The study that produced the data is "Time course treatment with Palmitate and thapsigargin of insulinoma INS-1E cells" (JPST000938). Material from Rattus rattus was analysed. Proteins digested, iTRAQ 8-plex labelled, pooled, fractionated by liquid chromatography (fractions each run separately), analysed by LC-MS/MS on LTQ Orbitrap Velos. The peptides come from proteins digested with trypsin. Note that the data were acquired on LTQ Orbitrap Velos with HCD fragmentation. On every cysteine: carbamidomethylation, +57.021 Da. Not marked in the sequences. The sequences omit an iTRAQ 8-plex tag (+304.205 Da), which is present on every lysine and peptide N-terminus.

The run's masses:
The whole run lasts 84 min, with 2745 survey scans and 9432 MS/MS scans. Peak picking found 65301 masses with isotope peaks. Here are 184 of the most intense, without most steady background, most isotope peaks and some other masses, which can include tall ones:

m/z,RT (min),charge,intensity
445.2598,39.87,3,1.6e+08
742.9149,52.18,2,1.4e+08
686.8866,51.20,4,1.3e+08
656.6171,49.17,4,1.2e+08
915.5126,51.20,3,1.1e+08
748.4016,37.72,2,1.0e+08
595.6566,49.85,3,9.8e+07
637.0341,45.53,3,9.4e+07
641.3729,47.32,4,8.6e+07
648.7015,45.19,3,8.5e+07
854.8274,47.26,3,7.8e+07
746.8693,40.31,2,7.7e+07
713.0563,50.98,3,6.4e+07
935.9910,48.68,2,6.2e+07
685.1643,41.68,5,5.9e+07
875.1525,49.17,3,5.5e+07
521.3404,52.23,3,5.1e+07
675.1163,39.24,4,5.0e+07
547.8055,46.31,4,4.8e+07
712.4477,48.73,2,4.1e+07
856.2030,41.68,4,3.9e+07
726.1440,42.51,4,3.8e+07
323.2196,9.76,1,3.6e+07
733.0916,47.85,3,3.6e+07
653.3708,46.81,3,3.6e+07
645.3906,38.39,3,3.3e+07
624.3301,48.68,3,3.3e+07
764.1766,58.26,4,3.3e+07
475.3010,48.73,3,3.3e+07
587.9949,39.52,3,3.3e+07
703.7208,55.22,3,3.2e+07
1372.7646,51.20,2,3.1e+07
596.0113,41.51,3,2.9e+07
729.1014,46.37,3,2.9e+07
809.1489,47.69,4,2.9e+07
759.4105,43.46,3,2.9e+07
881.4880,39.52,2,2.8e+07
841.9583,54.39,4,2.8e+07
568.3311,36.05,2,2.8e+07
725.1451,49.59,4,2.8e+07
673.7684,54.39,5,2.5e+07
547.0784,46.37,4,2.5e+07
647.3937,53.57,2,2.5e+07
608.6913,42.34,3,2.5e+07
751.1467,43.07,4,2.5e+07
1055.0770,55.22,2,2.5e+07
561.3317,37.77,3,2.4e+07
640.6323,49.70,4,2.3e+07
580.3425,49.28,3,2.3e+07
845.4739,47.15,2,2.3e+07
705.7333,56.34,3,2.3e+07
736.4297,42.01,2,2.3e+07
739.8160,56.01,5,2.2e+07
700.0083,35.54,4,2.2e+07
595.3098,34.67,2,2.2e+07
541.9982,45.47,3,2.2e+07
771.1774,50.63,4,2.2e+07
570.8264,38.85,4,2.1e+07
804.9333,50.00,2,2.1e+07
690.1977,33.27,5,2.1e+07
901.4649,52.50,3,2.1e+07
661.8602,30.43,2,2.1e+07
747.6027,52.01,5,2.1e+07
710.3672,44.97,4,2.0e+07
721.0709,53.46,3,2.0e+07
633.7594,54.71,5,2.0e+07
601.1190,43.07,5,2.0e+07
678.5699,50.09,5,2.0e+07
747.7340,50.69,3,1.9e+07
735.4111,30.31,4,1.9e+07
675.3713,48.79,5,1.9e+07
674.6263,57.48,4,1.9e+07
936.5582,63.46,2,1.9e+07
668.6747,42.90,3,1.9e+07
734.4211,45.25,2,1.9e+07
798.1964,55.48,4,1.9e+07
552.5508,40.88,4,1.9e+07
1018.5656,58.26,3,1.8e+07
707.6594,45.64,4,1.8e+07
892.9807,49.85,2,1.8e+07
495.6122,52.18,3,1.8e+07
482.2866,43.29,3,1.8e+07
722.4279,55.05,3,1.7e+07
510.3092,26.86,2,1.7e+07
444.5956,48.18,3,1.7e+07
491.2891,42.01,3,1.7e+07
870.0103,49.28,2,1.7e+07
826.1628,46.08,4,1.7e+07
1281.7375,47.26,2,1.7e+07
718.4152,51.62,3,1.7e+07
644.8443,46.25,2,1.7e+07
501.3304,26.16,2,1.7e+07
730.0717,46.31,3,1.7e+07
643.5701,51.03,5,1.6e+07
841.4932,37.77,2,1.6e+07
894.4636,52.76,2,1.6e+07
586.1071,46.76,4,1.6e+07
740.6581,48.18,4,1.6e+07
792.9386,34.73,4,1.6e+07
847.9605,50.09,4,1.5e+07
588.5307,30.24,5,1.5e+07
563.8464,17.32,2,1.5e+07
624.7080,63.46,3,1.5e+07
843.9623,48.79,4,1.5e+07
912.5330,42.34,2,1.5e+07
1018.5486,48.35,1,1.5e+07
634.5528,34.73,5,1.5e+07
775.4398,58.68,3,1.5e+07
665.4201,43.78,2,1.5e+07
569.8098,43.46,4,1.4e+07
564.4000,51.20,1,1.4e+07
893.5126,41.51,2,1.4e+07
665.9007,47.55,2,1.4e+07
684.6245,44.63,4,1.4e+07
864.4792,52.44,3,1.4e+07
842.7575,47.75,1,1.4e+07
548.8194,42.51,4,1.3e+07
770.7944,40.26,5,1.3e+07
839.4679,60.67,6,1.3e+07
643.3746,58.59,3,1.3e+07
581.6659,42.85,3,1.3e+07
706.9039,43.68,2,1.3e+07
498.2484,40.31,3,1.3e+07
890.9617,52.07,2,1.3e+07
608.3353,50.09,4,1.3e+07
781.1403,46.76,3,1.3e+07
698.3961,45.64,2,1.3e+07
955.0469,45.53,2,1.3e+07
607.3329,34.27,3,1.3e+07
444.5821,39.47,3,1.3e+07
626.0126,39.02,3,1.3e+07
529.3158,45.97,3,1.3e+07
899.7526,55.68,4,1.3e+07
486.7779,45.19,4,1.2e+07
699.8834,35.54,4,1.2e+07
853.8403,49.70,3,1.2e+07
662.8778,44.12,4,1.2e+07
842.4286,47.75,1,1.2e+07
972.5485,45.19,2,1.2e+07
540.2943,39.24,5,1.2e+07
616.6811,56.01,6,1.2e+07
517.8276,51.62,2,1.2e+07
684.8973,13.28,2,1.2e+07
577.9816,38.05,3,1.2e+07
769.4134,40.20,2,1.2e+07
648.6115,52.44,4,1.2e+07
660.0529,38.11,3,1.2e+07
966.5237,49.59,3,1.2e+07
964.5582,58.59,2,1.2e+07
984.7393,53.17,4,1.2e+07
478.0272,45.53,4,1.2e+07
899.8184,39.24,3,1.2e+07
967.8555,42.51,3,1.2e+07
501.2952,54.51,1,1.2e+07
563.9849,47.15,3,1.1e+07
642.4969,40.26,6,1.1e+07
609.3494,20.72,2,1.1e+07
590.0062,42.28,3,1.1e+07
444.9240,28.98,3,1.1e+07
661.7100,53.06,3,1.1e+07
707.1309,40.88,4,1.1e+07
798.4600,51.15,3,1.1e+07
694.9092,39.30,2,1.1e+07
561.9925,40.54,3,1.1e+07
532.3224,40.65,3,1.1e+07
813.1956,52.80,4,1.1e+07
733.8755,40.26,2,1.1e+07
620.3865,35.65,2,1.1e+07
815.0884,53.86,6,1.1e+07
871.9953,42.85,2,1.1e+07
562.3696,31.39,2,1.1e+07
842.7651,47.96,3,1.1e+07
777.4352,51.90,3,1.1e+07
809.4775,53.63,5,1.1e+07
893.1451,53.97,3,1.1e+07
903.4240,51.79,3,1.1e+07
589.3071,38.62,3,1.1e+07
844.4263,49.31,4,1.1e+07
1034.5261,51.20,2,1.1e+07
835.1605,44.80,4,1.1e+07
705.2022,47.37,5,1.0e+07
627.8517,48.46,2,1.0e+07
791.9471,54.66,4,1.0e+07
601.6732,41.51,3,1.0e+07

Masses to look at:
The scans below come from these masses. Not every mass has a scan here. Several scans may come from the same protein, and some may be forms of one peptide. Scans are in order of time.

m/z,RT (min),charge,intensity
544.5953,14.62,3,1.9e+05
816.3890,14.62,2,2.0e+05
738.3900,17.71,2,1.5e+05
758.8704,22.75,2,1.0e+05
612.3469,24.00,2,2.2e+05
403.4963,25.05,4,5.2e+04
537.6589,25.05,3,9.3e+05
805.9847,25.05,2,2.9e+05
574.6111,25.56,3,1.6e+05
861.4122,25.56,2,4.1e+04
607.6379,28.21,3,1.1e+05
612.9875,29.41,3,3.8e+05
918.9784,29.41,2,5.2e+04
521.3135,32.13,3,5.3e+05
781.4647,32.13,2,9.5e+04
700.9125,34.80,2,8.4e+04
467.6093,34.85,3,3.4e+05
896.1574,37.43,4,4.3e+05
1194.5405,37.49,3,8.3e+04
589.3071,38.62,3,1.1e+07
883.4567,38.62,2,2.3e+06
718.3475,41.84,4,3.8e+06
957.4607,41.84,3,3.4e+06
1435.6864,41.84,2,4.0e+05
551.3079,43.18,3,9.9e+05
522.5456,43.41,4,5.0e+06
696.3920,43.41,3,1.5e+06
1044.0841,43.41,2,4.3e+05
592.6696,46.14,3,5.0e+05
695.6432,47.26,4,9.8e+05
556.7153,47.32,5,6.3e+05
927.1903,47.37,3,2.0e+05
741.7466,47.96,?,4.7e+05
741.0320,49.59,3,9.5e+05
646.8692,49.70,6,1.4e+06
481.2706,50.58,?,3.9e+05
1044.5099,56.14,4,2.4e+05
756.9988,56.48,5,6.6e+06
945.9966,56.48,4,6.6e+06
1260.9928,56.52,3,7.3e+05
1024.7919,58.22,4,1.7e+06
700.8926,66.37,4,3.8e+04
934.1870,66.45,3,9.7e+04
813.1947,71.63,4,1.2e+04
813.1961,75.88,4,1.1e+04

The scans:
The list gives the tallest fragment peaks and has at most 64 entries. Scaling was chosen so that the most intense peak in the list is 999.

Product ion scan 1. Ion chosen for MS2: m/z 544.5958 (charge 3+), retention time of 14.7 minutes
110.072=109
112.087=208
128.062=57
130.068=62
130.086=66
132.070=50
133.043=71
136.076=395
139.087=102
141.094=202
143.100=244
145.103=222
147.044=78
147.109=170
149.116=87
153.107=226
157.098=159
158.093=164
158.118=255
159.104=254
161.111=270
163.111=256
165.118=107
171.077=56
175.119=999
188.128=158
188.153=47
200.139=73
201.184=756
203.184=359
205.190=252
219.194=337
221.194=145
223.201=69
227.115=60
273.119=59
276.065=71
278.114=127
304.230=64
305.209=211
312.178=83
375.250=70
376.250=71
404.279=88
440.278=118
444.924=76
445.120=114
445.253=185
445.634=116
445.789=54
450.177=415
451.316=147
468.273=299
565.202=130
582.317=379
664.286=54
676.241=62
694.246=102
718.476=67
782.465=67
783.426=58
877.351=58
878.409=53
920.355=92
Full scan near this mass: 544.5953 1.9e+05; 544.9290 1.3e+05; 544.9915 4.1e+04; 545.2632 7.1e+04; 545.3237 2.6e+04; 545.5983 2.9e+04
Matches:
  YNISREDCDR - high, 99%
From: 3-ketoacyl-CoA thiolase, mitochondrial (Acaa2, P13437, Rattus norvegicus)
Annotated peaks: 175.119 y_1 | 450.177 y_3 | 565.202 y_4 | 694.246 y_5 | 468.273 b_1 | 582.317 b_2 | 158.093 y_1-NH3 | 273.119 y_2-NH3 | 676.241 y_5-H2O | 920.355 y_7-NH3 | 440.278 a_1 | 112.087 Imm-R-NH3 | 133.043 Imm-C(cam) | 136.076 Imm-Y | 305.209 tag ion

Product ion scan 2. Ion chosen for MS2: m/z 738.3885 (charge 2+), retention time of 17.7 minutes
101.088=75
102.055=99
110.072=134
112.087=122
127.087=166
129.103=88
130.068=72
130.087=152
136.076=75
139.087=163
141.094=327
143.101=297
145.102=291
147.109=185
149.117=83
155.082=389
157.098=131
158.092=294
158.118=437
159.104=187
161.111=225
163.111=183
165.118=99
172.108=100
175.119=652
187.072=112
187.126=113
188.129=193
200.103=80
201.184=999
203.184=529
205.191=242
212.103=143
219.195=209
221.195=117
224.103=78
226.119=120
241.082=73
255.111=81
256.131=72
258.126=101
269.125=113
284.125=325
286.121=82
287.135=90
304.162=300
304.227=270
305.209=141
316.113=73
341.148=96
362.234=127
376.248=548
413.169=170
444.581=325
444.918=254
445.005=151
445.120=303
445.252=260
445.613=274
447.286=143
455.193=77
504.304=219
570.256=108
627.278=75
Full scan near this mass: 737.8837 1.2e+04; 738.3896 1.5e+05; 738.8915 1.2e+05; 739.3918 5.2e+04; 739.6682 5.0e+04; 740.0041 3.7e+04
Matches:
  AAGIGASGPGEER - fairly high, 90%
From: Myosin light chain kinase, smooth muscle (Mylk, D3ZFU9, Rattus norvegicus)
Annotated peaks: 175.119 y_1 | 304.162 y_2 | 376.248 b_1 | 447.286 b_2 | 504.304 b_3 | 158.092 y_1-NH3 | 287.135 y_2-NH3 | 570.256 y_5-NH3 | 627.278 y_6-NH3 | 102.055 Imm-E | 112.087 Imm-R-NH3 | 305.209 tag ion

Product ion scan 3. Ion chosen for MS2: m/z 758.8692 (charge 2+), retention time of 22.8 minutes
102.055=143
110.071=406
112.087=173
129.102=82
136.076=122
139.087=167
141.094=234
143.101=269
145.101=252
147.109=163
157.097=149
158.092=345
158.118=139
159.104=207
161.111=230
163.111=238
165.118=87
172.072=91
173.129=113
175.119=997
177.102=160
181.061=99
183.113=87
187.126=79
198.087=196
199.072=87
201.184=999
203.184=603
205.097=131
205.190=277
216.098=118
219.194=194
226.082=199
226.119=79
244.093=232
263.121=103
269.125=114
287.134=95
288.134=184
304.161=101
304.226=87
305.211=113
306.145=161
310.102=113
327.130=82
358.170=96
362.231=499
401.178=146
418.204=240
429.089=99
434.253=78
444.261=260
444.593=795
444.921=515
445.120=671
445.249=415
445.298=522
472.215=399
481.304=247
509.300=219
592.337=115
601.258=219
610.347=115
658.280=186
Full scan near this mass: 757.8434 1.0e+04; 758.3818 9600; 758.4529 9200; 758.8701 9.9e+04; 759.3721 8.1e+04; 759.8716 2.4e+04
Matches:
  GFTVM(+15.99)NENER - high, 99%
From: Choline-phosphate cytidylyltransferase A (Pcyt1a, P19836, Rattus norvegicus)
Annotated peaks: 175.119 y_1 | 304.161 y_2 | 418.204 y_3 | 362.231 b_1 | 509.300 b_2 | 610.347 b_3 | 158.092 y_1-NH3 | 287.134 y_2-NH3 | 401.178 y_3-NH3 | 592.337 b_3-H2O | 481.304 a_2 | 102.055 Imm-E | 112.087 Imm-R-NH3 | 305.211 tag ion

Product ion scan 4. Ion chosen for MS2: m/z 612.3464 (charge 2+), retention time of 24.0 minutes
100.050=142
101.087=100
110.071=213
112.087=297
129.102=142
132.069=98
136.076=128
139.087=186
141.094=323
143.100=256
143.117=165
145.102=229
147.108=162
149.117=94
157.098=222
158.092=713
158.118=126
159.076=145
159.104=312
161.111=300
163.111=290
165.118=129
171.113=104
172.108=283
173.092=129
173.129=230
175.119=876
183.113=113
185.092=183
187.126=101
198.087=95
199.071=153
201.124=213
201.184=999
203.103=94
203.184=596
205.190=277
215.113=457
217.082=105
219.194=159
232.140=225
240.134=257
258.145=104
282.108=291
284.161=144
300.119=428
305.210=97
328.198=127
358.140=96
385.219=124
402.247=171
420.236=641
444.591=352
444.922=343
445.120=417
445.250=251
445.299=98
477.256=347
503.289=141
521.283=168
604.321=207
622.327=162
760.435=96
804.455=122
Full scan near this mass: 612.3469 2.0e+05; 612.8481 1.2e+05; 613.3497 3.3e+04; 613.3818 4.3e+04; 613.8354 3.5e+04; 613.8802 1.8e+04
Matches:
  DTTVTGLGR - high, 99%
From: Trifunctional enzyme subunit alpha, mitochondrial (Hadha, Q64428, Rattus norvegicus)
Annotated peaks: 175.119 y_1 | 232.140 y_2 | 402.247 y_4 | 503.289 y_5 | 804.455 y_8 | 420.236 b_1 | 521.283 b_2 | 622.327 b_3 | 158.092 y_1-NH3 | 215.113 y_2-NH3 | 328.198 y_3-NH3 | 385.219 y_4-NH3 | 604.321 b_3-H2O | 240.134 int. VTG-H2O | 258.145 int. VTG | 112.087 Imm-R-NH3 | 305.210 tag ion

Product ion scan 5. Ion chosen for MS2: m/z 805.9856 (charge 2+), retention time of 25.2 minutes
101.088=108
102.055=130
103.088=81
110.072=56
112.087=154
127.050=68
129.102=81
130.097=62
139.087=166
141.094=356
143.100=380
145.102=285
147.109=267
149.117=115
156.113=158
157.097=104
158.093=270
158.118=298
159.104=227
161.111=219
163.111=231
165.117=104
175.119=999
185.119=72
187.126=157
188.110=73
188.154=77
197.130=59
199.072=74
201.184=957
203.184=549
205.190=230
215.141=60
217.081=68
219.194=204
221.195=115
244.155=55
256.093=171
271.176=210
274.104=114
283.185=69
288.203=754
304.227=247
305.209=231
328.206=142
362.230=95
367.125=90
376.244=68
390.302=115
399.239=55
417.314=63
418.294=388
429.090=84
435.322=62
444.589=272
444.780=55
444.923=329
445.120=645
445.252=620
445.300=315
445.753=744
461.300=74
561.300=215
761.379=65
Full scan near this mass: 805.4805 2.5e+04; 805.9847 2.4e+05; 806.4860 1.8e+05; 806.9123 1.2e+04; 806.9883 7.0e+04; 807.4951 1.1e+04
Matches:
  LKAEGSEIR - high, 99%
From: Protein disulfide-isomerase (P4hb, P04785, Rattus norvegicus)
Annotated peaks: 175.119 y_1 | 288.203 y_2 | 561.300 y_5 | 761.379 y_7 | 418.294 b_1 | 158.093 y_1-NH3 | 271.176 y_2-NH3 | 399.239 y_3-H2O | 390.302 a_1 | 256.093 int. EGS-H2O | 274.104 int. EGS | 102.055 Imm-E | 112.087 Imm-R-NH3 | 305.209 tag ion

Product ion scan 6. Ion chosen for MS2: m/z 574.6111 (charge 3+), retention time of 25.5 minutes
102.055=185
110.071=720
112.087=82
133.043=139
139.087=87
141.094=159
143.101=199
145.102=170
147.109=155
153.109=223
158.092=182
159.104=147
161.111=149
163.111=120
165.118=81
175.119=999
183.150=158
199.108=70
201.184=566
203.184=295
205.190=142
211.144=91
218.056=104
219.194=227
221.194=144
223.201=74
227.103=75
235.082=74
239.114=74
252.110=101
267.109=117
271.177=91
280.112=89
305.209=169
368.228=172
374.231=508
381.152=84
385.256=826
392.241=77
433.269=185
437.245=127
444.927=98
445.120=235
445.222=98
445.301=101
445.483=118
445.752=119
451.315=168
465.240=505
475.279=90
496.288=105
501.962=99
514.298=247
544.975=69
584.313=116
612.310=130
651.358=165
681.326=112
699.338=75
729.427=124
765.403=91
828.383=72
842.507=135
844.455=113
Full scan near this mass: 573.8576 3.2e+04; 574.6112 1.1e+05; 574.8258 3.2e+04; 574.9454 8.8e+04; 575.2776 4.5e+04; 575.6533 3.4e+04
Matches:
  CFSEENHEPLR - high, 99%
From: Vacuolar protein sorting-associated protein 35 (Vps35, A0A8I6AI89, Rattus norvegicus)
Annotated peaks: 175.119 y_1 | 385.256 y_3 | 514.298 y_4 | 651.358 y_5 | 765.403 y_6 | 465.240 b_1 | 612.310 b_2 | 699.338 b_3 | 828.383 b_4 | 158.092 y_1-NH3 | 271.177 y_2-NH3 | 368.228 y_3-NH3 | 496.288 y_4-H2O | 681.326 b_3-H2O | 437.245 a_1 | 584.313 a_2 | 183.150 int. PL-CO | 199.108 int. EP-CO | 211.144 int. PL | 227.103 int. EP | 239.114 int. HE-CO | 252.110 int. NH | 267.109 int. HE | 381.152 int. ENH | 102.055 Imm-E | 110.071 Imm-H | 112.087 Imm-R-NH3 | 133.043 Imm-C(cam) | 305.209 tag ion

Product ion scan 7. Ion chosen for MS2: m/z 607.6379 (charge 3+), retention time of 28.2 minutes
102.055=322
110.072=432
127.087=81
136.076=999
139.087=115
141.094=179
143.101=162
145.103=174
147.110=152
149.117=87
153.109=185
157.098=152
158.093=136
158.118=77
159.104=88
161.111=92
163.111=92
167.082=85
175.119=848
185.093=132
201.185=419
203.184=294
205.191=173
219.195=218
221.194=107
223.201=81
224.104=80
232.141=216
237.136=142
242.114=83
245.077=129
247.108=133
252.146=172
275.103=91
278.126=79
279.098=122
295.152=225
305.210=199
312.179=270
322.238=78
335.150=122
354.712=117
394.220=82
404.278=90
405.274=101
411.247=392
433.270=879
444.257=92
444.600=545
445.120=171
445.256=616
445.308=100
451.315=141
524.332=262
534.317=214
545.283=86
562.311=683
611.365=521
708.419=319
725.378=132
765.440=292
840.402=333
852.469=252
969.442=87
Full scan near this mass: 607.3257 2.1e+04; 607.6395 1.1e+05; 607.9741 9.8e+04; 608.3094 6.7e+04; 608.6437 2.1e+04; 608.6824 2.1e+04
Matches:
  QEYDESGPSIVHR - high, 99%
From: Actin, cytoplasmic 2 (Actg1, P63259, Rattus norvegicus) (or a close relative)
Annotated peaks: 175.119 y_1 | 312.179 y_2 | 411.247 y_3 | 524.332 y_4 | 611.365 y_5 | 708.419 y_6 | 354.712 y_6++ | 765.440 y_7 | 852.469 y_8 | 433.270 b_1 | 562.311 b_2 | 725.378 b_3 | 840.402 b_4 | 969.442 b_5 | 158.093 y_1-NH3 | 295.152 y_2-NH3 | 394.220 y_3-NH3 | 545.283 b_2-NH3 | 405.274 a_1 | 534.317 a_2 | 157.098 int. PS-CO | 167.082 int. PS-H2O | 185.093 int. PS | 224.104 int. SGP-H2O | 237.136 int. VH | 242.114 int. SGP | 245.077 int. DE | 279.098 int. YD | 102.055 Imm-E | 110.072 Imm-H | 136.076 Imm-Y | 305.210 tag ion

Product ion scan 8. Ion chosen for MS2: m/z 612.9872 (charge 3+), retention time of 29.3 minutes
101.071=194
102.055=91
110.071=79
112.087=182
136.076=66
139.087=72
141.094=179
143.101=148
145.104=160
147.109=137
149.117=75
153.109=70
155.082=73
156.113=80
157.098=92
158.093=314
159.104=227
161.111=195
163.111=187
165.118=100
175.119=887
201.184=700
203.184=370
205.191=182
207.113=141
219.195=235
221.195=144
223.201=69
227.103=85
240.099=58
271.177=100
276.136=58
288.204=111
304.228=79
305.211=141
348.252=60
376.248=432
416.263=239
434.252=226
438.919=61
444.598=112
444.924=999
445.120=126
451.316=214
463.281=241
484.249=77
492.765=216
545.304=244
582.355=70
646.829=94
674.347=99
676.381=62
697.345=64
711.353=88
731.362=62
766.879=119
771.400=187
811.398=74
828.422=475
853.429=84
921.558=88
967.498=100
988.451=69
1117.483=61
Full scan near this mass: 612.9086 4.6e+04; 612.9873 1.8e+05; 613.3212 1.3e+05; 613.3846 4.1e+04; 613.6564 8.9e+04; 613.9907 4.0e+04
Matches:
  ASFQDRGPEEQLR - high, 99%
From: N-terminal asparagine amidase (Ntan1, A0ABK0L785, Rattus norvegicus)
Annotated peaks: 175.119 y_1 | 288.204 y_2 | 416.263 y_3 | 545.304 y_4 | 674.347 y_5 | 771.400 y_6 | 828.422 y_7 | 492.765 y_8++ | 731.362 y_12++ | 376.248 b_1 | 463.281 b_2 | 853.429 b_5 | 646.829 b_9++ | 711.353 b_10++ | 158.093 y_1-NH3 | 271.177 y_2-NH3 | 811.398 y_7-NH3 | 967.498 y_8-NH3 | 484.249 y_8-NH3++ | 348.252 a_1 | 582.355 a_3 | 101.071 Imm-Q | 102.055 Imm-E | 112.087 Imm-R-NH3 | 305.211 tag ion

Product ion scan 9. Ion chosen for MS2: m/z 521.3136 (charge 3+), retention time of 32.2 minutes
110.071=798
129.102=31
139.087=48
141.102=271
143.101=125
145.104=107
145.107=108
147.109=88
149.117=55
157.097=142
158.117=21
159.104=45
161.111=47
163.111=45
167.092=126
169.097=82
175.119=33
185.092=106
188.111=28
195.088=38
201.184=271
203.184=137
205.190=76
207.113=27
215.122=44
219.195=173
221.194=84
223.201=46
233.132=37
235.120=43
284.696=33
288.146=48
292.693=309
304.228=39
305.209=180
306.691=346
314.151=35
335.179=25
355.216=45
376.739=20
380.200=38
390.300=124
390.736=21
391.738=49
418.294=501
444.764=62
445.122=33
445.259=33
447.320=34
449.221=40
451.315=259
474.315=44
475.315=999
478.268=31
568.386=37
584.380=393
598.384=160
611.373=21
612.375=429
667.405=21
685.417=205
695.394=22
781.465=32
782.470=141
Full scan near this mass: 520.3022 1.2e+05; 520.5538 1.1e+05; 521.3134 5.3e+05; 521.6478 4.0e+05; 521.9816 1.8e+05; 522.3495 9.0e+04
Matches:
  IGHPAPSFK - high, 99%
From: Peroxiredoxin-1 (Prdx1, Q63716, Rattus norvegicus)
Annotated peaks: 451.315 y_1 | 598.384 y_2 | 685.417 y_3 | 782.470 y_4 | 391.738 y_4++ | 418.294 b_1 | 475.315 b_2 | 612.375 b_3 | 306.691 b_3++ | 355.216 b_4++ | 390.736 b_5++ | 667.405 y_3-H2O | 390.300 a_1 | 447.320 a_2 | 584.380 a_3 | 781.465 precursor++ | 141.102 int. PA-CO | 157.097 int. PS-CO | 167.092 int. GH-CO | 169.097 int. PA | 185.092 int. PS | 195.088 int. GH | 235.120 int. HP | 110.071 Imm-H | 305.209 tag ion

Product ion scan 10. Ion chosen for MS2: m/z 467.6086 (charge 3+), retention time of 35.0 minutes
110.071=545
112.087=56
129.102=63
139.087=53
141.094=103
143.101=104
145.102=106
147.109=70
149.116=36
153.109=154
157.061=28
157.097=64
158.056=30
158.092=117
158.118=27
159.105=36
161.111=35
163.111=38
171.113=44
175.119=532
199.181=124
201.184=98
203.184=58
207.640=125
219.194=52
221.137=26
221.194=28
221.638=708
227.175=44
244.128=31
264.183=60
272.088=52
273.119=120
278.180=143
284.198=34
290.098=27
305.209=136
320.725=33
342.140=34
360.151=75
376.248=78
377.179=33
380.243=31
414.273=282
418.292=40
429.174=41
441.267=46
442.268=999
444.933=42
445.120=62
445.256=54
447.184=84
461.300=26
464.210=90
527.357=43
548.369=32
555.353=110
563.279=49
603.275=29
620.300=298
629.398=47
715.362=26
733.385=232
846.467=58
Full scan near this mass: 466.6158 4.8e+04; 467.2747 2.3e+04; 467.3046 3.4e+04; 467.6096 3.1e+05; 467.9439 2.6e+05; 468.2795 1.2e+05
Matches:
  HLIIGVSSDR - high, 99%
From: ATP synthase F(1) complex subunit gamma, mitochondrial (Atp5f1c, P35435, Rattus norvegicus)
Annotated peaks: 175.119 y_1 | 377.179 y_3 | 464.210 y_4 | 563.279 y_5 | 620.300 y_6 | 733.385 y_7 | 846.467 y_8 | 442.268 b_1 | 221.638 b_1++ | 555.353 b_2 | 278.180 b_2++ | 158.092 y_1-NH3 | 273.119 y_2-NH3 | 360.151 y_3-NH3 | 447.184 y_4-NH3 | 603.275 y_6-NH3 | 414.273 a_1 | 527.357 a_2 | 129.102 int. GV-CO | 157.097 int. GV | 171.113 int. IG | 199.181 int. LI-CO | 227.175 int. LI | 244.128 int. GVS | 272.088 int. SSD-H2O | 284.198 int. IIG | 290.098 int. SSD | 110.071 Imm-H | 112.087 Imm-R-NH3 | 305.209 tag ion

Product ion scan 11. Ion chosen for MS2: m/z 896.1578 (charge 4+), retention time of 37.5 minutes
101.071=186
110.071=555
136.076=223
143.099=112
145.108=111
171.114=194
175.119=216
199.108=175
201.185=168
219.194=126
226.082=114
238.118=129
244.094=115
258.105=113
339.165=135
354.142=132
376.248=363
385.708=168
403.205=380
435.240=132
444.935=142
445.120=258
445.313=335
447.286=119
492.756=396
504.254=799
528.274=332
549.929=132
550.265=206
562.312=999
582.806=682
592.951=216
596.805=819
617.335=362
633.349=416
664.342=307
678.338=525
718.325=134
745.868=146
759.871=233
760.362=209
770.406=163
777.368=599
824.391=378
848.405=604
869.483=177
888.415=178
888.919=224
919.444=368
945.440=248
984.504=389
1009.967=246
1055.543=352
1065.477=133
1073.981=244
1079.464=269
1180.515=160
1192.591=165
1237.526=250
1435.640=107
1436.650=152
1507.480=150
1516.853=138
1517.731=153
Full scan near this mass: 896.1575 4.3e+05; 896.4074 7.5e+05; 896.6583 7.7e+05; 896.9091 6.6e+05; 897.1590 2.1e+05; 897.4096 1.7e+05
Matches:
  AADAHVDAHYYEQNEQPTGTCAACITGGNR - high, 99%
From: Adenosine kinase (Adk, Q64640, Rattus norvegicus)
Annotated peaks: 175.119 y_1 | 403.205 y_4 | 504.254 y_5 | 617.335 y_6 | 777.368 y_7 | 848.405 y_8 | 919.444 y_9 | 1079.464 y_10 | 1180.515 y_11 | 1237.526 y_12 | 1435.640 y_14 | 718.325 y_14++ | 376.248 b_1 | 447.286 b_2 | 562.312 b_3 | 633.349 b_4 | 770.406 b_5 | 385.708 b_5++ | 869.483 b_6 | 435.240 b_6++ | 984.504 b_7 | 492.756 b_7++ | 1055.543 b_8 | 528.274 b_8++ | 1192.591 b_9 | 596.805 b_9++ | 678.338 b_10++ | 759.871 b_11++ | 824.391 b_12++ | 549.929 b_12+++ | 888.415 b_13++ | 945.440 b_14++ | 1009.967 b_15++ | 1073.981 b_16++ | 1065.477 b_16-NH3++ | 171.114 int. PT-CO | 199.108 int. PT | 226.082 int. NE-H2O | 244.094 int. NE | 258.105 int. EQ | 101.071 Imm-Q | 110.071 Imm-H | 136.076 Imm-Y | 550.265 b_12+++ 13C | 760.362 b_11++ 13C | 888.919 b_13++ 13C | 1436.650 y_14 13C

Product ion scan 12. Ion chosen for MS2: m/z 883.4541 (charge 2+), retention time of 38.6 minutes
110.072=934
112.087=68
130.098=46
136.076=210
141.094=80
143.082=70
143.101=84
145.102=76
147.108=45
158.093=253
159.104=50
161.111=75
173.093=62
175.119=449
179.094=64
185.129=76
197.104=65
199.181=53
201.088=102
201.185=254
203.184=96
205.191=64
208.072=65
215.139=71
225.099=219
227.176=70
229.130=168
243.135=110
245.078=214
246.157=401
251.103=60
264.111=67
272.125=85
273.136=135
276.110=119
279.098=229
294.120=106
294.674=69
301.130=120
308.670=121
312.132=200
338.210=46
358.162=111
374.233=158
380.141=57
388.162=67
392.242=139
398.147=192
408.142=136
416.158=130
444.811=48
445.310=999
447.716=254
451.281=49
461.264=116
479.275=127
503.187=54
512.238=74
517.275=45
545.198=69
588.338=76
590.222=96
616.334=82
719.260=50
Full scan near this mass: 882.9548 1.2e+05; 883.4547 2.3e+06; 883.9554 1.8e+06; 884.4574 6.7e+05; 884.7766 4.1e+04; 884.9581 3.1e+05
Matches:
  SSHYDELLAAEAR - high, 99%
From: Staphylococcal nuclease domain-containing protein 1 (Snd1, Q66X93, Rattus norvegicus)
Annotated peaks: 175.119 y_1 | 246.157 y_2 | 517.275 y_5 | 392.242 b_1 | 479.275 b_2 | 616.334 b_3 | 512.238 b_6++ | 158.093 y_1-NH3 | 229.130 y_2-NH3 | 461.264 b_2-H2O | 451.281 a_2 | 588.338 a_3 | 272.125 int. AAE | 358.162 int. DEL | 388.162 int. SHY | 408.142 int. YDE | 416.158 int. HYD | 503.187 int. SHYD | 545.198 int. HYDE | 110.072 Imm-H | 112.087 Imm-R-NH3 | 136.076 Imm-Y

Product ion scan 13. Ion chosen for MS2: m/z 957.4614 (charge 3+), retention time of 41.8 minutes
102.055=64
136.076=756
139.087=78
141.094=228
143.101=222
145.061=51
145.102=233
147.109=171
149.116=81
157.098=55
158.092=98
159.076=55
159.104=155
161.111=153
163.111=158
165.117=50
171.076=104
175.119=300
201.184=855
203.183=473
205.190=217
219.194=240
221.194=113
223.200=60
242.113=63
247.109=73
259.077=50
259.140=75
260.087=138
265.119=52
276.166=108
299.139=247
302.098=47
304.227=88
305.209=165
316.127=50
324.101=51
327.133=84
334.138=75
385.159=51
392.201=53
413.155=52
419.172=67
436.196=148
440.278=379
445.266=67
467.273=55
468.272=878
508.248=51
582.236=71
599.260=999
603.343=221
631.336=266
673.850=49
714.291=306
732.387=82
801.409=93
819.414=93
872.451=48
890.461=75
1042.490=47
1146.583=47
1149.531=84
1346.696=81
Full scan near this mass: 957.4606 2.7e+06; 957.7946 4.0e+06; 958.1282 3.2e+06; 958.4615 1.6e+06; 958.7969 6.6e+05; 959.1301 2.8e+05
Matches:
  YYTSASGDEM(+15.99)VSLKDYCTR - high, 99%
From: Heat shock protein HSP 90-alpha (Hsp90aa1, P82995, Rattus norvegicus)
Annotated peaks: 175.119 y_1 | 276.166 y_2 | 436.196 y_3 | 599.260 y_4 | 714.291 y_5 | 1146.583 y_6 | 1346.696 y_8 | 673.850 y_8++ | 468.272 b_1 | 631.336 b_2 | 732.387 b_3 | 819.414 b_4 | 890.461 b_5 | 1149.531 b_8 | 158.092 y_1-NH3 | 259.140 y_2-NH3 | 419.172 y_3-NH3 | 582.236 y_4-NH3 | 801.409 b_4-H2O | 872.451 b_5-H2O | 440.278 a_1 | 603.343 a_2 | 145.061 int. SG | 159.076 int. SA | 247.109 int. M(+15.99)V | 260.087 int. SGD | 265.119 int. YT | 302.098 int. GDE | 316.127 int. M(+15.99)VS-H2O | 324.101 int. YC | 334.138 int. M(+15.99)VS | 102.055 Imm-E | 136.076 Imm-Y | 305.209 tag ion

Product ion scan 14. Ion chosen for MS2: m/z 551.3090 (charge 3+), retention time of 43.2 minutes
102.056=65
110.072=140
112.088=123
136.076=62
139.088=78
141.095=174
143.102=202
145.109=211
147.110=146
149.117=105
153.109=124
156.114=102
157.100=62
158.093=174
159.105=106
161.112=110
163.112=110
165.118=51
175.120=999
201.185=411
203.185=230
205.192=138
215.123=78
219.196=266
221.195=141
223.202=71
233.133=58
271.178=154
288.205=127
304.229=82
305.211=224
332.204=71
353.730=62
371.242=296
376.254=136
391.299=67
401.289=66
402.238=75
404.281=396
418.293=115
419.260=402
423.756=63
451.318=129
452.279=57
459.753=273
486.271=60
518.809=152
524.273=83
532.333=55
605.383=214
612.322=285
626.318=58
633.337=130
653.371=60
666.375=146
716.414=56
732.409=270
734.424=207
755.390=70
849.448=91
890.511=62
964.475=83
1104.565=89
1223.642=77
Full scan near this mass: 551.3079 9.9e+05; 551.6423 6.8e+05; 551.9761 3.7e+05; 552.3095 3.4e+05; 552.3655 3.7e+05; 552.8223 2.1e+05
Matches:
  NLRDDEGFIIR - high, 99%
From: Unconventional myosin-VI (Myo6, A0A8I6ACM8, Rattus norvegicus)
Annotated peaks: 175.120 y_1 | 288.205 y_2 | 401.289 y_3 | 605.383 y_5 | 734.424 y_6 | 849.448 y_7 | 964.475 y_8 | 419.260 b_1 | 532.333 b_2 | 402.238 b_4++ | 459.753 b_5++ | 524.273 b_6++ | 1104.565 b_7 | 626.318 b_8++ | 158.093 y_1-NH3 | 271.178 y_2-NH3 | 716.414 y_6-H2O | 102.056 Imm-E | 112.088 Imm-R-NH3 | 305.211 tag ion

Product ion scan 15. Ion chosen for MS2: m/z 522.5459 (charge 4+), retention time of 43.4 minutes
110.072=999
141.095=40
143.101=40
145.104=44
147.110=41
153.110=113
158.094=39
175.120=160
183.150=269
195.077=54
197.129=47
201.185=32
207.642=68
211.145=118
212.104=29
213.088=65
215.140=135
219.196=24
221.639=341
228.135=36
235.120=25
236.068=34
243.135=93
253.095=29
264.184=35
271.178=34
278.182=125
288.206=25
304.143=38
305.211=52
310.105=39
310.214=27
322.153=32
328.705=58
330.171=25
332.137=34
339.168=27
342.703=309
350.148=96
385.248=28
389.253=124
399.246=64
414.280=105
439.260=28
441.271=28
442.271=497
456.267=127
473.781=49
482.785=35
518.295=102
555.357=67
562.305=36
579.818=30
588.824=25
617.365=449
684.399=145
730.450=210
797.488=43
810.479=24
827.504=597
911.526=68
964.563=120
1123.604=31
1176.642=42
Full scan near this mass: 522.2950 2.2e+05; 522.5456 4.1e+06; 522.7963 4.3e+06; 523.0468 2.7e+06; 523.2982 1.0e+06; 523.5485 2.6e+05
Matches:
  HLEINPDHPIVETLR - high, 99%
From: Heat shock protein HSP 90-beta (Hsp90ab1, P34058, Rattus norvegicus)
Annotated peaks: 175.120 y_1 | 288.206 y_2 | 389.253 y_3 | 518.295 y_4 | 617.365 y_5 | 730.450 y_6 | 827.504 y_7 | 964.563 y_8 | 482.785 y_8++ | 1176.642 y_10 | 588.824 y_10++ | 442.271 b_1 | 221.639 b_1++ | 555.357 b_2 | 278.182 b_2++ | 684.399 b_3 | 342.703 b_3++ | 797.488 b_4 | 399.246 b_4++ | 911.526 b_5 | 456.267 b_5++ | 1123.604 b_7 | 562.305 b_7++ | 158.094 y_1-NH3 | 271.178 y_2-NH3 | 810.479 y_7-NH3 | 473.781 y_8-H2O++ | 579.818 y_10-H2O++ | 414.280 a_1 | 183.150 int. PI-CO | 197.129 int. TL-H2O | 211.145 int. PI | 212.104 int. NP | 213.088 int. PD | 215.140 int. TL | 228.135 int. IN | 235.120 int. HP | 243.135 int. LE | 253.095 int. DH | 310.214 int. PIV | 330.171 int. VET | 350.148 int. PDH | 439.260 int. PIVE | 110.072 Imm-H | 305.211 tag ion

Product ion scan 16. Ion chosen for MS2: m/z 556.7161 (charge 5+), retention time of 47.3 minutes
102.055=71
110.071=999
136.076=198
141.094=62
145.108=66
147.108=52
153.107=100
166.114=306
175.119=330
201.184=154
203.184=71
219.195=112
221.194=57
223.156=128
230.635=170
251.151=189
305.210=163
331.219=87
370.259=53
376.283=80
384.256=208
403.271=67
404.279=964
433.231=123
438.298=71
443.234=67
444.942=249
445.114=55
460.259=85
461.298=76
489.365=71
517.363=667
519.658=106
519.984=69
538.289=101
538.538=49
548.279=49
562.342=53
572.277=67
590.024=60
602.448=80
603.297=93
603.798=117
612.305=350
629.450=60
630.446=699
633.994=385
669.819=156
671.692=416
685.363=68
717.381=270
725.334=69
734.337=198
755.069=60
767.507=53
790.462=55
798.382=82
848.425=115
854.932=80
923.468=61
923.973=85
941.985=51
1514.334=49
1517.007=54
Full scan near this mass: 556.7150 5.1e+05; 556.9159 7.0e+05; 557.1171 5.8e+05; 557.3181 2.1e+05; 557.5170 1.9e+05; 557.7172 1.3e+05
Matches:
  VILHLKEDQTEYLEERR - high, 99%
From: Heat shock protein HSP 90-beta (Hsp90ab1, P34058, Rattus norvegicus) (or a close relative)
Annotated peaks: 175.119 y_1 | 331.219 y_2 | 166.114 y_2++ | 460.259 y_3 | 230.635 y_3++ | 433.231 y_6++ | 548.279 y_8++ | 612.305 y_9++ | 669.819 y_10++ | 734.337 y_11++ | 633.994 y_12+++ | 671.692 y_13+++ | 717.381 y_14+++ | 755.069 y_15+++ | 404.279 b_1 | 517.363 b_2 | 630.446 b_3 | 767.507 b_4 | 384.256 b_4++ | 438.298 b_6+++ | 519.658 b_8+++ | 562.342 b_9+++ | 443.234 y_3-NH3 | 572.277 y_4-NH3 | 685.363 y_5-NH3 | 848.425 y_6-NH3 | 603.297 y_9-H2O++ | 603.798 y_9-NH3++ | 725.334 y_11-H2O++ | 941.985 y_12-NH3++ | 376.283 a_1 | 489.365 a_2 | 602.448 a_3 | 223.156 int. LH-CO | 251.151 int. LH | 790.462 int. LKED | 102.055 Imm-E | 110.071 Imm-H | 136.076 Imm-Y | 305.210 tag ion | 519.984 b_8+++ 13C

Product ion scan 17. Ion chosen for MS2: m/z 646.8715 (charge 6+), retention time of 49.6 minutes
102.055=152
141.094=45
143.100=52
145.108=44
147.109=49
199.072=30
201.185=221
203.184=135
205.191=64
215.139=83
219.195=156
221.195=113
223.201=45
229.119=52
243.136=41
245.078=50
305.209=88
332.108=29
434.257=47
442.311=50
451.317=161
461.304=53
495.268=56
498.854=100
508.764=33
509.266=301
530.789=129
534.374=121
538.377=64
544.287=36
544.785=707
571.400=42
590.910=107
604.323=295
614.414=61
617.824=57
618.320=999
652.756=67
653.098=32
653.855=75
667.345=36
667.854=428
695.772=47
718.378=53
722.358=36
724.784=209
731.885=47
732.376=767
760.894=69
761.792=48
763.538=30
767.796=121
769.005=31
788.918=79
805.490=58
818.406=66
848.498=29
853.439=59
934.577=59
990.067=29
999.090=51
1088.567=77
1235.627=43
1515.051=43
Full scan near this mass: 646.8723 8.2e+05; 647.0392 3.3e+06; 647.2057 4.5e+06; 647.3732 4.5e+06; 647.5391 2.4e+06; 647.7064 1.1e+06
Matches: not identified

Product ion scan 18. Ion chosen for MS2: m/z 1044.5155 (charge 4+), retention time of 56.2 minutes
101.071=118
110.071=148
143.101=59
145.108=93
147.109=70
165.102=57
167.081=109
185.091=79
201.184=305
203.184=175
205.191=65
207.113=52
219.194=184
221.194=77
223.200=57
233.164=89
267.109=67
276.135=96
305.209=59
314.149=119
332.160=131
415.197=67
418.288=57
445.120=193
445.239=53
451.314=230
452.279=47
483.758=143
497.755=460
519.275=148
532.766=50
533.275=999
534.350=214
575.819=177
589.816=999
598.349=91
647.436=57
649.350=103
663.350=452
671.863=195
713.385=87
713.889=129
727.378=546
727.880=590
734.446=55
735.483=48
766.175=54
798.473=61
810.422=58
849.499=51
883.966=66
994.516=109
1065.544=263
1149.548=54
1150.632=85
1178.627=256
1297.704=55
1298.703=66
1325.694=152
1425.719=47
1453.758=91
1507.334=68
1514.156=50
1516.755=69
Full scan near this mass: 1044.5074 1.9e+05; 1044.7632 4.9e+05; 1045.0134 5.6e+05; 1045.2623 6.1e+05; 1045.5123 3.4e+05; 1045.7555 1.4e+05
Matches:
  FRCPEALFQPSFLGM(+15.99)ESCGIHETTFNSIM(+15.99)K - fairly high, 90%
From: Actin, cytoplasmic 2 (Actg1, P63259, Rattus norvegicus) (or a close relative)
Annotated peaks: 451.314 y_1 | 598.349 y_2 | 798.473 y_4 | 452.279 b_1 | 994.516 b_5 | 497.755 b_5++ | 1065.544 b_6 | 533.275 b_6++ | 1178.627 b_7 | 589.816 b_7++ | 1325.694 b_8 | 663.350 b_8++ | 1453.758 b_9 | 727.378 b_9++ | 534.350 y_2-CH4SO | 647.436 y_3-CH4SO | 810.422 b_11-H2O++ | 1150.632 a_7 | 1297.704 a_8 | 167.081 int. PS-H2O | 185.091 int. PS | 267.109 int. HE | 276.135 int. FQ | 314.149 int. PSF-H2O | 332.160 int. PSF | 445.239 int. PSFL | 101.071 Imm-Q | 110.071 Imm-H | 305.209 tag ion | 727.880 b_9++ 13C | 1298.703 a_8 13C

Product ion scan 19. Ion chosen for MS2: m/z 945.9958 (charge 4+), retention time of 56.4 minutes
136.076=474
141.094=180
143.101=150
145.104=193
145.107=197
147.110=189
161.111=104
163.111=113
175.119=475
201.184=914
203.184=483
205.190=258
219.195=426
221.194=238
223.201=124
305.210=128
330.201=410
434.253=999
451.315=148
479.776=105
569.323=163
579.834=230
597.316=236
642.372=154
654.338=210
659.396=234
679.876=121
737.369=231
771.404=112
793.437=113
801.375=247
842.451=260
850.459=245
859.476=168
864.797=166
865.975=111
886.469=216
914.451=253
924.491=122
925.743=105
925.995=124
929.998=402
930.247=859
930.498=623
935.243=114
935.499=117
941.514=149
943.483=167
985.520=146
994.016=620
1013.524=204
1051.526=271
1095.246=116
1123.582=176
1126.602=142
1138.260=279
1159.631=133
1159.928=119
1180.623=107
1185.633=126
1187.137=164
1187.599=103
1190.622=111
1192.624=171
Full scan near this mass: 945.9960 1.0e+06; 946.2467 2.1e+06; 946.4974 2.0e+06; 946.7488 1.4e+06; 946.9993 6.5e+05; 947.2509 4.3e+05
Matches:
  EYGM(+15.99)IYLGKDTNGENIAESLVAEGLASRR - high, 99%
From: Staphylococcal nuclease domain-containing protein 1 (Snd1, Q66X93, Rattus norvegicus)
Annotated peaks: 175.119 y_1 | 659.396 y_6 | 330.201 y_6++ | 859.476 y_8 | 479.776 y_9++ | 579.834 y_11++ | 679.876 y_13++ | 793.437 y_15++ | 886.469 y_17++ | 943.483 y_18++ | 994.016 y_19++ | 1051.526 y_20++ | 434.253 b_1 | 597.316 b_2 | 654.338 b_3 | 801.375 b_4 | 914.451 b_5 | 1190.622 b_7 | 642.372 y_6-NH3 | 771.404 y_7-NH3 | 842.451 y_8-NH3 | 737.369 b_4-CH4SO | 850.459 b_5-CH4SO | 1013.524 b_6-CH4SO | 1126.602 b_7-CH4SO | 569.323 a_2 | 929.998 precursor-CH4SO++++ | 136.076 Imm-Y | 305.210 tag ion | 930.247 precursor-CH4SO++++ 13C | 930.498 precursor-CH4SO++++ 13C2

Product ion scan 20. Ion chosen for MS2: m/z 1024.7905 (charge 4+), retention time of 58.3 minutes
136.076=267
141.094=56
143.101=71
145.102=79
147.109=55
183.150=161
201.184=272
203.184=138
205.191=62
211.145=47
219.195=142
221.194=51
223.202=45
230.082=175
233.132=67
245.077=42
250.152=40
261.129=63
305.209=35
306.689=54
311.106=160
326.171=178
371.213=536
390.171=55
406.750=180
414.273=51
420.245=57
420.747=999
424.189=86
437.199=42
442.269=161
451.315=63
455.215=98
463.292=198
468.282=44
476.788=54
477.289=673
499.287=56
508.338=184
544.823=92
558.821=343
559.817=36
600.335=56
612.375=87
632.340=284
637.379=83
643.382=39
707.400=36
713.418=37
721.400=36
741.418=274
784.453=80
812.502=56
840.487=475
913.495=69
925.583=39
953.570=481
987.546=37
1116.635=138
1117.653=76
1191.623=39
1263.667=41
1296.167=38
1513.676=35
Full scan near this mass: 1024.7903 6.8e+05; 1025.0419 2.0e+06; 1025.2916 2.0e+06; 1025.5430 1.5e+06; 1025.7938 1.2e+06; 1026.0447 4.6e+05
Matches:
  HGLEVIYM(+15.99)IEPIDEYCVQQLKEFEGK - high, 99%
From: Heat shock protein HSP 90-alpha (Hsp90aa1, P82995, Rattus norvegicus)
Annotated peaks: 451.315 y_1 | 508.338 y_2 | 637.379 y_3 | 784.453 y_4 | 913.495 y_5 | 987.546 y_11++ | 1296.167 y_16++ | 442.269 b_1 | 499.287 b_2 | 250.152 b_2++ | 612.375 b_3 | 306.689 b_3++ | 741.418 b_4 | 371.213 b_4++ | 840.487 b_5 | 420.747 b_5++ | 953.570 b_6 | 477.289 b_6++ | 1116.635 b_7 | 558.821 b_7++ | 1263.667 b_8 | 632.340 b_8++ | 468.282 b_6-H2O++ | 414.273 a_1 | 713.418 a_4 | 812.502 a_5 | 925.583 a_6 | 183.150 int. PI-CO | 211.145 int. PI | 233.132 int. M(+15.99)I-CO | 245.077 int. DE | 261.129 int. M(+15.99)I | 311.106 int. YM(+15.99) | 326.171 int. PID | 390.171 int. M(+15.99)IE | 424.189 int. IYM(+15.99) | 455.215 int. EPID | 136.076 Imm-Y | 305.209 tag ion | 1117.653 b_7 13C

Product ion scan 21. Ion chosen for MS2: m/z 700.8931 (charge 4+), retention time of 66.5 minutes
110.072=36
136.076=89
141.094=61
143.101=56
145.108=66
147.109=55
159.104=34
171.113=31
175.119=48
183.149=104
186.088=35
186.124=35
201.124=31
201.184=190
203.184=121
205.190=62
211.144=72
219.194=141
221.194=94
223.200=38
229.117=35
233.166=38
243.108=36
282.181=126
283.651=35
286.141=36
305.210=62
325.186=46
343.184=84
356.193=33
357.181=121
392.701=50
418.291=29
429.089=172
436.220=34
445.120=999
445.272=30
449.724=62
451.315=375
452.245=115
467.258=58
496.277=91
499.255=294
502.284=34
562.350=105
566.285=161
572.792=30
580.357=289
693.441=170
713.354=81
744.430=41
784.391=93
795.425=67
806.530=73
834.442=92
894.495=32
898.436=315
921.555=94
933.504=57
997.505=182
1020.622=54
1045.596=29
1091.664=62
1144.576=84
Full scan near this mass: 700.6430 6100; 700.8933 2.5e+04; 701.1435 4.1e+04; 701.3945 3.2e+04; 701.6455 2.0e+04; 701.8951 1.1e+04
Matches:
  M(+15.99)NFANVFIGANPLAVDLLEK - high, 99%
From: Mitogen-activated protein kinase 14 (Mapk14, P70618, Rattus norvegicus)
Annotated peaks: 451.315 y_1 | 580.357 y_2 | 693.441 y_3 | 806.530 y_4 | 921.555 y_5 | 1020.622 y_6 | 1091.664 y_7 | 452.245 b_1 | 566.285 b_2 | 713.354 b_3 | 784.391 b_4 | 898.436 b_5 | 997.505 b_6 | 1144.576 b_7 | 562.350 y_2-H2O | 502.284 b_2-CH4SO | 834.442 b_5-CH4SO | 933.504 b_6-CH4SO | 243.108 int. GAN | 282.181 int. PLA | 286.141 int. AVD | 325.186 int. NPL | 356.193 int. IGAN | 496.277 int. PLAVD | 305.210 tag ion
Probably co-isolated: AYAANVYTTVVEELVR, 3+, precursor 701.38. Ions: 175.119 y_1 | 744.430 y_6 | 795.425 b_5 | 894.495 b_6 | 1045.596 y_9

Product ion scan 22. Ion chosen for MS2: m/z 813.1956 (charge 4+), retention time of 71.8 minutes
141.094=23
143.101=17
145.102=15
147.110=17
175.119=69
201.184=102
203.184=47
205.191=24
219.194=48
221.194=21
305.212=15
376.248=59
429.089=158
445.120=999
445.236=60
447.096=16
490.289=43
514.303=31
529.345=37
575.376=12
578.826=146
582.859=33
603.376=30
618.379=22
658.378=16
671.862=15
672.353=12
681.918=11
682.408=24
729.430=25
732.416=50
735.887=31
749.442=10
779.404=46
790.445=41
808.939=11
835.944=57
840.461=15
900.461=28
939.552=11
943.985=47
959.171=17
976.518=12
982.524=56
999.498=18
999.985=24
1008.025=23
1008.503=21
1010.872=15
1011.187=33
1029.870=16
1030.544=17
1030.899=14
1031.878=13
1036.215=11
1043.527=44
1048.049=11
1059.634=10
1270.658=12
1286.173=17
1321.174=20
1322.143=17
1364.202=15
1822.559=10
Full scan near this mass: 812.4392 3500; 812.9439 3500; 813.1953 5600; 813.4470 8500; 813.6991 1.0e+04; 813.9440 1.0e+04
Matches:
  ANLEKAQSELSGAADEAARAEIQIR - high, 99%
From: ATP synthase F(1) complex subunit delta, mitochondrial (Atp5f1d, P35434, Rattus norvegicus)
Annotated peaks: 175.119 y_1 | 529.345 y_4 | 658.378 y_5 | 729.430 y_6 | 514.303 y_9++ | 578.826 y_10++ | 671.862 y_12++ | 735.887 y_14++ | 779.404 y_15++ | 835.944 y_16++ | 900.461 y_17++ | 943.985 y_18++ | 1008.025 y_19++ | 672.353 y_19+++ | 1043.527 y_20++ | 376.248 b_1 | 490.289 b_2 | 603.376 b_3 | 732.416 b_4 | 582.859 b_5++ | 618.379 b_6++ | 682.408 b_7++ | 790.445 b_9++ | 939.552 y_8-NH3 | 999.498 y_19-NH3++ | 575.376 a_3 | 808.939 precursor-NH3++++ | 305.212 tag ion | 999.985 y_19-NH3++ 13C

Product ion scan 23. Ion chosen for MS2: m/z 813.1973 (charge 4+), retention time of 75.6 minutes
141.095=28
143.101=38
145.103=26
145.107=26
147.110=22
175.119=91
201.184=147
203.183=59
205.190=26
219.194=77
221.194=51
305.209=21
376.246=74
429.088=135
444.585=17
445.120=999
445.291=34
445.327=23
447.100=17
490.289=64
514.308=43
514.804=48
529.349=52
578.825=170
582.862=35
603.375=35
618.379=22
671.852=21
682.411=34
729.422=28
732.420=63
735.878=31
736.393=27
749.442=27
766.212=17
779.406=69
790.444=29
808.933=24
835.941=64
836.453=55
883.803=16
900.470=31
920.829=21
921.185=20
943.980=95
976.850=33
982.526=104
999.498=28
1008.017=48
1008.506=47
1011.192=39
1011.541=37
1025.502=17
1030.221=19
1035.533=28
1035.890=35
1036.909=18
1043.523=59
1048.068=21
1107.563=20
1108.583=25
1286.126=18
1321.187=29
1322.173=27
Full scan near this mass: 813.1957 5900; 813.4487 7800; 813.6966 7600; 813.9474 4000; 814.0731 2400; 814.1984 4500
Same precursor as scan 22, but 4 min later. Recurring here: scan 22's y_12++, y_14++, y_15++, y_16++, y_17++, y_18++, y_19++ and y_20++.
Matches:
  ANLEKAQSELSGAADEAARAEIQIR - high, 99%
From: ATP synthase F(1) complex subunit delta, mitochondrial (Atp5f1d, P35434, Rattus norvegicus)
Annotated peaks: 175.119 y_1 | 529.349 y_4 | 729.422 y_6 | 514.308 y_9++ | 578.825 y_10++ | 671.852 y_12++ | 735.878 y_14++ | 779.406 y_15++ | 835.941 y_16++ | 900.470 y_17++ | 943.980 y_18++ | 1008.017 y_19++ | 1043.523 y_20++ | 920.829 y_23+++ | 376.246 b_1 | 490.289 b_2 | 603.375 b_3 | 732.420 b_4 | 582.862 b_5++ | 618.379 b_6++ | 682.411 b_7++ | 790.444 b_9++ | 999.498 y_19-NH3++ | 808.933 precursor-NH3++++ | 305.209 tag ion | 514.804 y_9++ 13C | 836.453 y_16++ 13C | 1008.506 y_19++ 13C

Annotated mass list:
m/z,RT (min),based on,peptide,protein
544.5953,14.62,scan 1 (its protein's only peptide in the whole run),YNISREDCDR,Acaa2 (rests on one peptide)
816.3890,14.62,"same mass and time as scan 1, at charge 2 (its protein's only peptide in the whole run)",YNISREDCDR,Acaa2 (rests on one peptide)
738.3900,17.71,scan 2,AAGIGASGPGEER,Mylk
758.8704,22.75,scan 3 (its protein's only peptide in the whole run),GFTVM(+15.99)NENER,Pcyt1a (rests on one peptide)
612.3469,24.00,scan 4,DTTVTGLGR,Hadha
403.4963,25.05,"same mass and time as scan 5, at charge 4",LKAEGSEIR,P4hb
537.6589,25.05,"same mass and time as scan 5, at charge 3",LKAEGSEIR,P4hb
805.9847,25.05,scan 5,LKAEGSEIR,P4hb
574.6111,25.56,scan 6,CFSEENHEPLR,Vps35
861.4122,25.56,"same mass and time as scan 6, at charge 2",CFSEENHEPLR,Vps35
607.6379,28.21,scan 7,QEYDESGPSIVHR,Actg1 (or a close relative)
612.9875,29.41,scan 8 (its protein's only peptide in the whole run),ASFQDRGPEEQLR,Ntan1 (rests on one peptide)
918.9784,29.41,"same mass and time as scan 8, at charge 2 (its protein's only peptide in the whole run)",ASFQDRGPEEQLR,Ntan1 (rests on one peptide)
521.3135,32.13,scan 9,IGHPAPSFK,Prdx1
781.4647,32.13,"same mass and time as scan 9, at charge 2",IGHPAPSFK,Prdx1
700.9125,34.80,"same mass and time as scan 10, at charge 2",HLIIGVSSDR,Atp5f1c
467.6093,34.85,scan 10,HLIIGVSSDR,Atp5f1c
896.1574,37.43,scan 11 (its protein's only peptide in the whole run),AADAHVDAHYYEQNEQPTGTCAACITGGNR,Adk (rests on one peptide)
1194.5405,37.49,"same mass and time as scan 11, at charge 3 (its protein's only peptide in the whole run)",AADAHVDAHYYEQNEQPTGTCAACITGGNR,Adk (rests on one peptide)
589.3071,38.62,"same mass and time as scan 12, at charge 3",SSHYDELLAAEAR,Snd1
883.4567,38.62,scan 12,SSHYDELLAAEAR,Snd1
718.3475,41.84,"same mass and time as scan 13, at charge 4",YYTSASGDEM(+15.99)VSLKDYCTR,Hsp90aa1
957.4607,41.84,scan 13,YYTSASGDEM(+15.99)VSLKDYCTR,Hsp90aa1
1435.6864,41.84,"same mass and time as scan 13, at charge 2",YYTSASGDEM(+15.99)VSLKDYCTR,Hsp90aa1
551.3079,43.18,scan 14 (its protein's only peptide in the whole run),NLRDDEGFIIR,Myo6 (rests on one peptide)
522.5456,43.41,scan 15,HLEINPDHPIVETLR,Hsp90ab1
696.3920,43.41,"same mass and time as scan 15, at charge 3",HLEINPDHPIVETLR,Hsp90ab1
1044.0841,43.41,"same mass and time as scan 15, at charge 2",HLEINPDHPIVETLR,Hsp90ab1
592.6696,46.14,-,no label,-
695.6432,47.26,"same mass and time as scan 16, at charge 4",VILHLKEDQTEYLEERR,Hsp90ab1 (or a close relative)
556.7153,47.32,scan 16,VILHLKEDQTEYLEERR,Hsp90ab1 (or a close relative)
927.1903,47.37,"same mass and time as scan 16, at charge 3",VILHLKEDQTEYLEERR,Hsp90ab1 (or a close relative)
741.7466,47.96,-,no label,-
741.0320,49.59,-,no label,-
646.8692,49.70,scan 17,no label,-
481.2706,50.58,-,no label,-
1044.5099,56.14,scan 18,FRCPEALFQPSFLGM(+15.99)ESCGIHETTFNSIM(+15.99)K,Actg1 (or a close relative)
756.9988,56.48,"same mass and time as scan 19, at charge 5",EYGM(+15.99)IYLGKDTNGENIAESLVAEGLASRR,Snd1
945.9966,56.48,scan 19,EYGM(+15.99)IYLGKDTNGENIAESLVAEGLASRR,Snd1
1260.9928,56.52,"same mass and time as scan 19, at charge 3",EYGM(+15.99)IYLGKDTNGENIAESLVAEGLASRR,Snd1
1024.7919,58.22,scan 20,HGLEVIYM(+15.99)IEPIDEYCVQQLKEFEGK,Hsp90aa1
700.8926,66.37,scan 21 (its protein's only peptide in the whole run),M(+15.99)NFANVFIGANPLAVDLLEK,Mapk14 (rests on one peptide)
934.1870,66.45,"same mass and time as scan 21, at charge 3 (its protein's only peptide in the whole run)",M(+15.99)NFANVFIGANPLAVDLLEK,Mapk14 (rests on one peptide)
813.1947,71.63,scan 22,ANLEKAQSELSGAADEAARAEIQIR,Atp5f1d
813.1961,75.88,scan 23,ANLEKAQSELSGAADEAARAEIQIR,Atp5f1d

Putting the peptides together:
- Scans 7 and 18: 2 peptides of Actin, cytoplasmic 2 (Actg1, P63259, Rattus norvegicus). These scans cover residues 255-284 and 360-372 of its 375 residues. Each could also come from a close relative.
- Scans 12 and 19: 2 peptides of Staphylococcal nuclease domain-containing protein 1 (Snd1, Q66X93, Rattus norvegicus). These scans cover residues 107-135 and 472-484 of its 909 residues.
- Scans 13 and 20: 2 peptides of Heat shock protein HSP 90-alpha (Hsp90aa1, P82995, Rattus norvegicus). These scans cover residues 466-484 and 515-540 of its 733 residues.
- Scans 15 and 16: 2 peptides of Heat shock protein HSP 90-beta (Hsp90ab1, P34058, Rattus norvegicus). These scans cover residues 181-197 and 625-639 of its 724 residues. 1 of the peptides could also come from a close relative.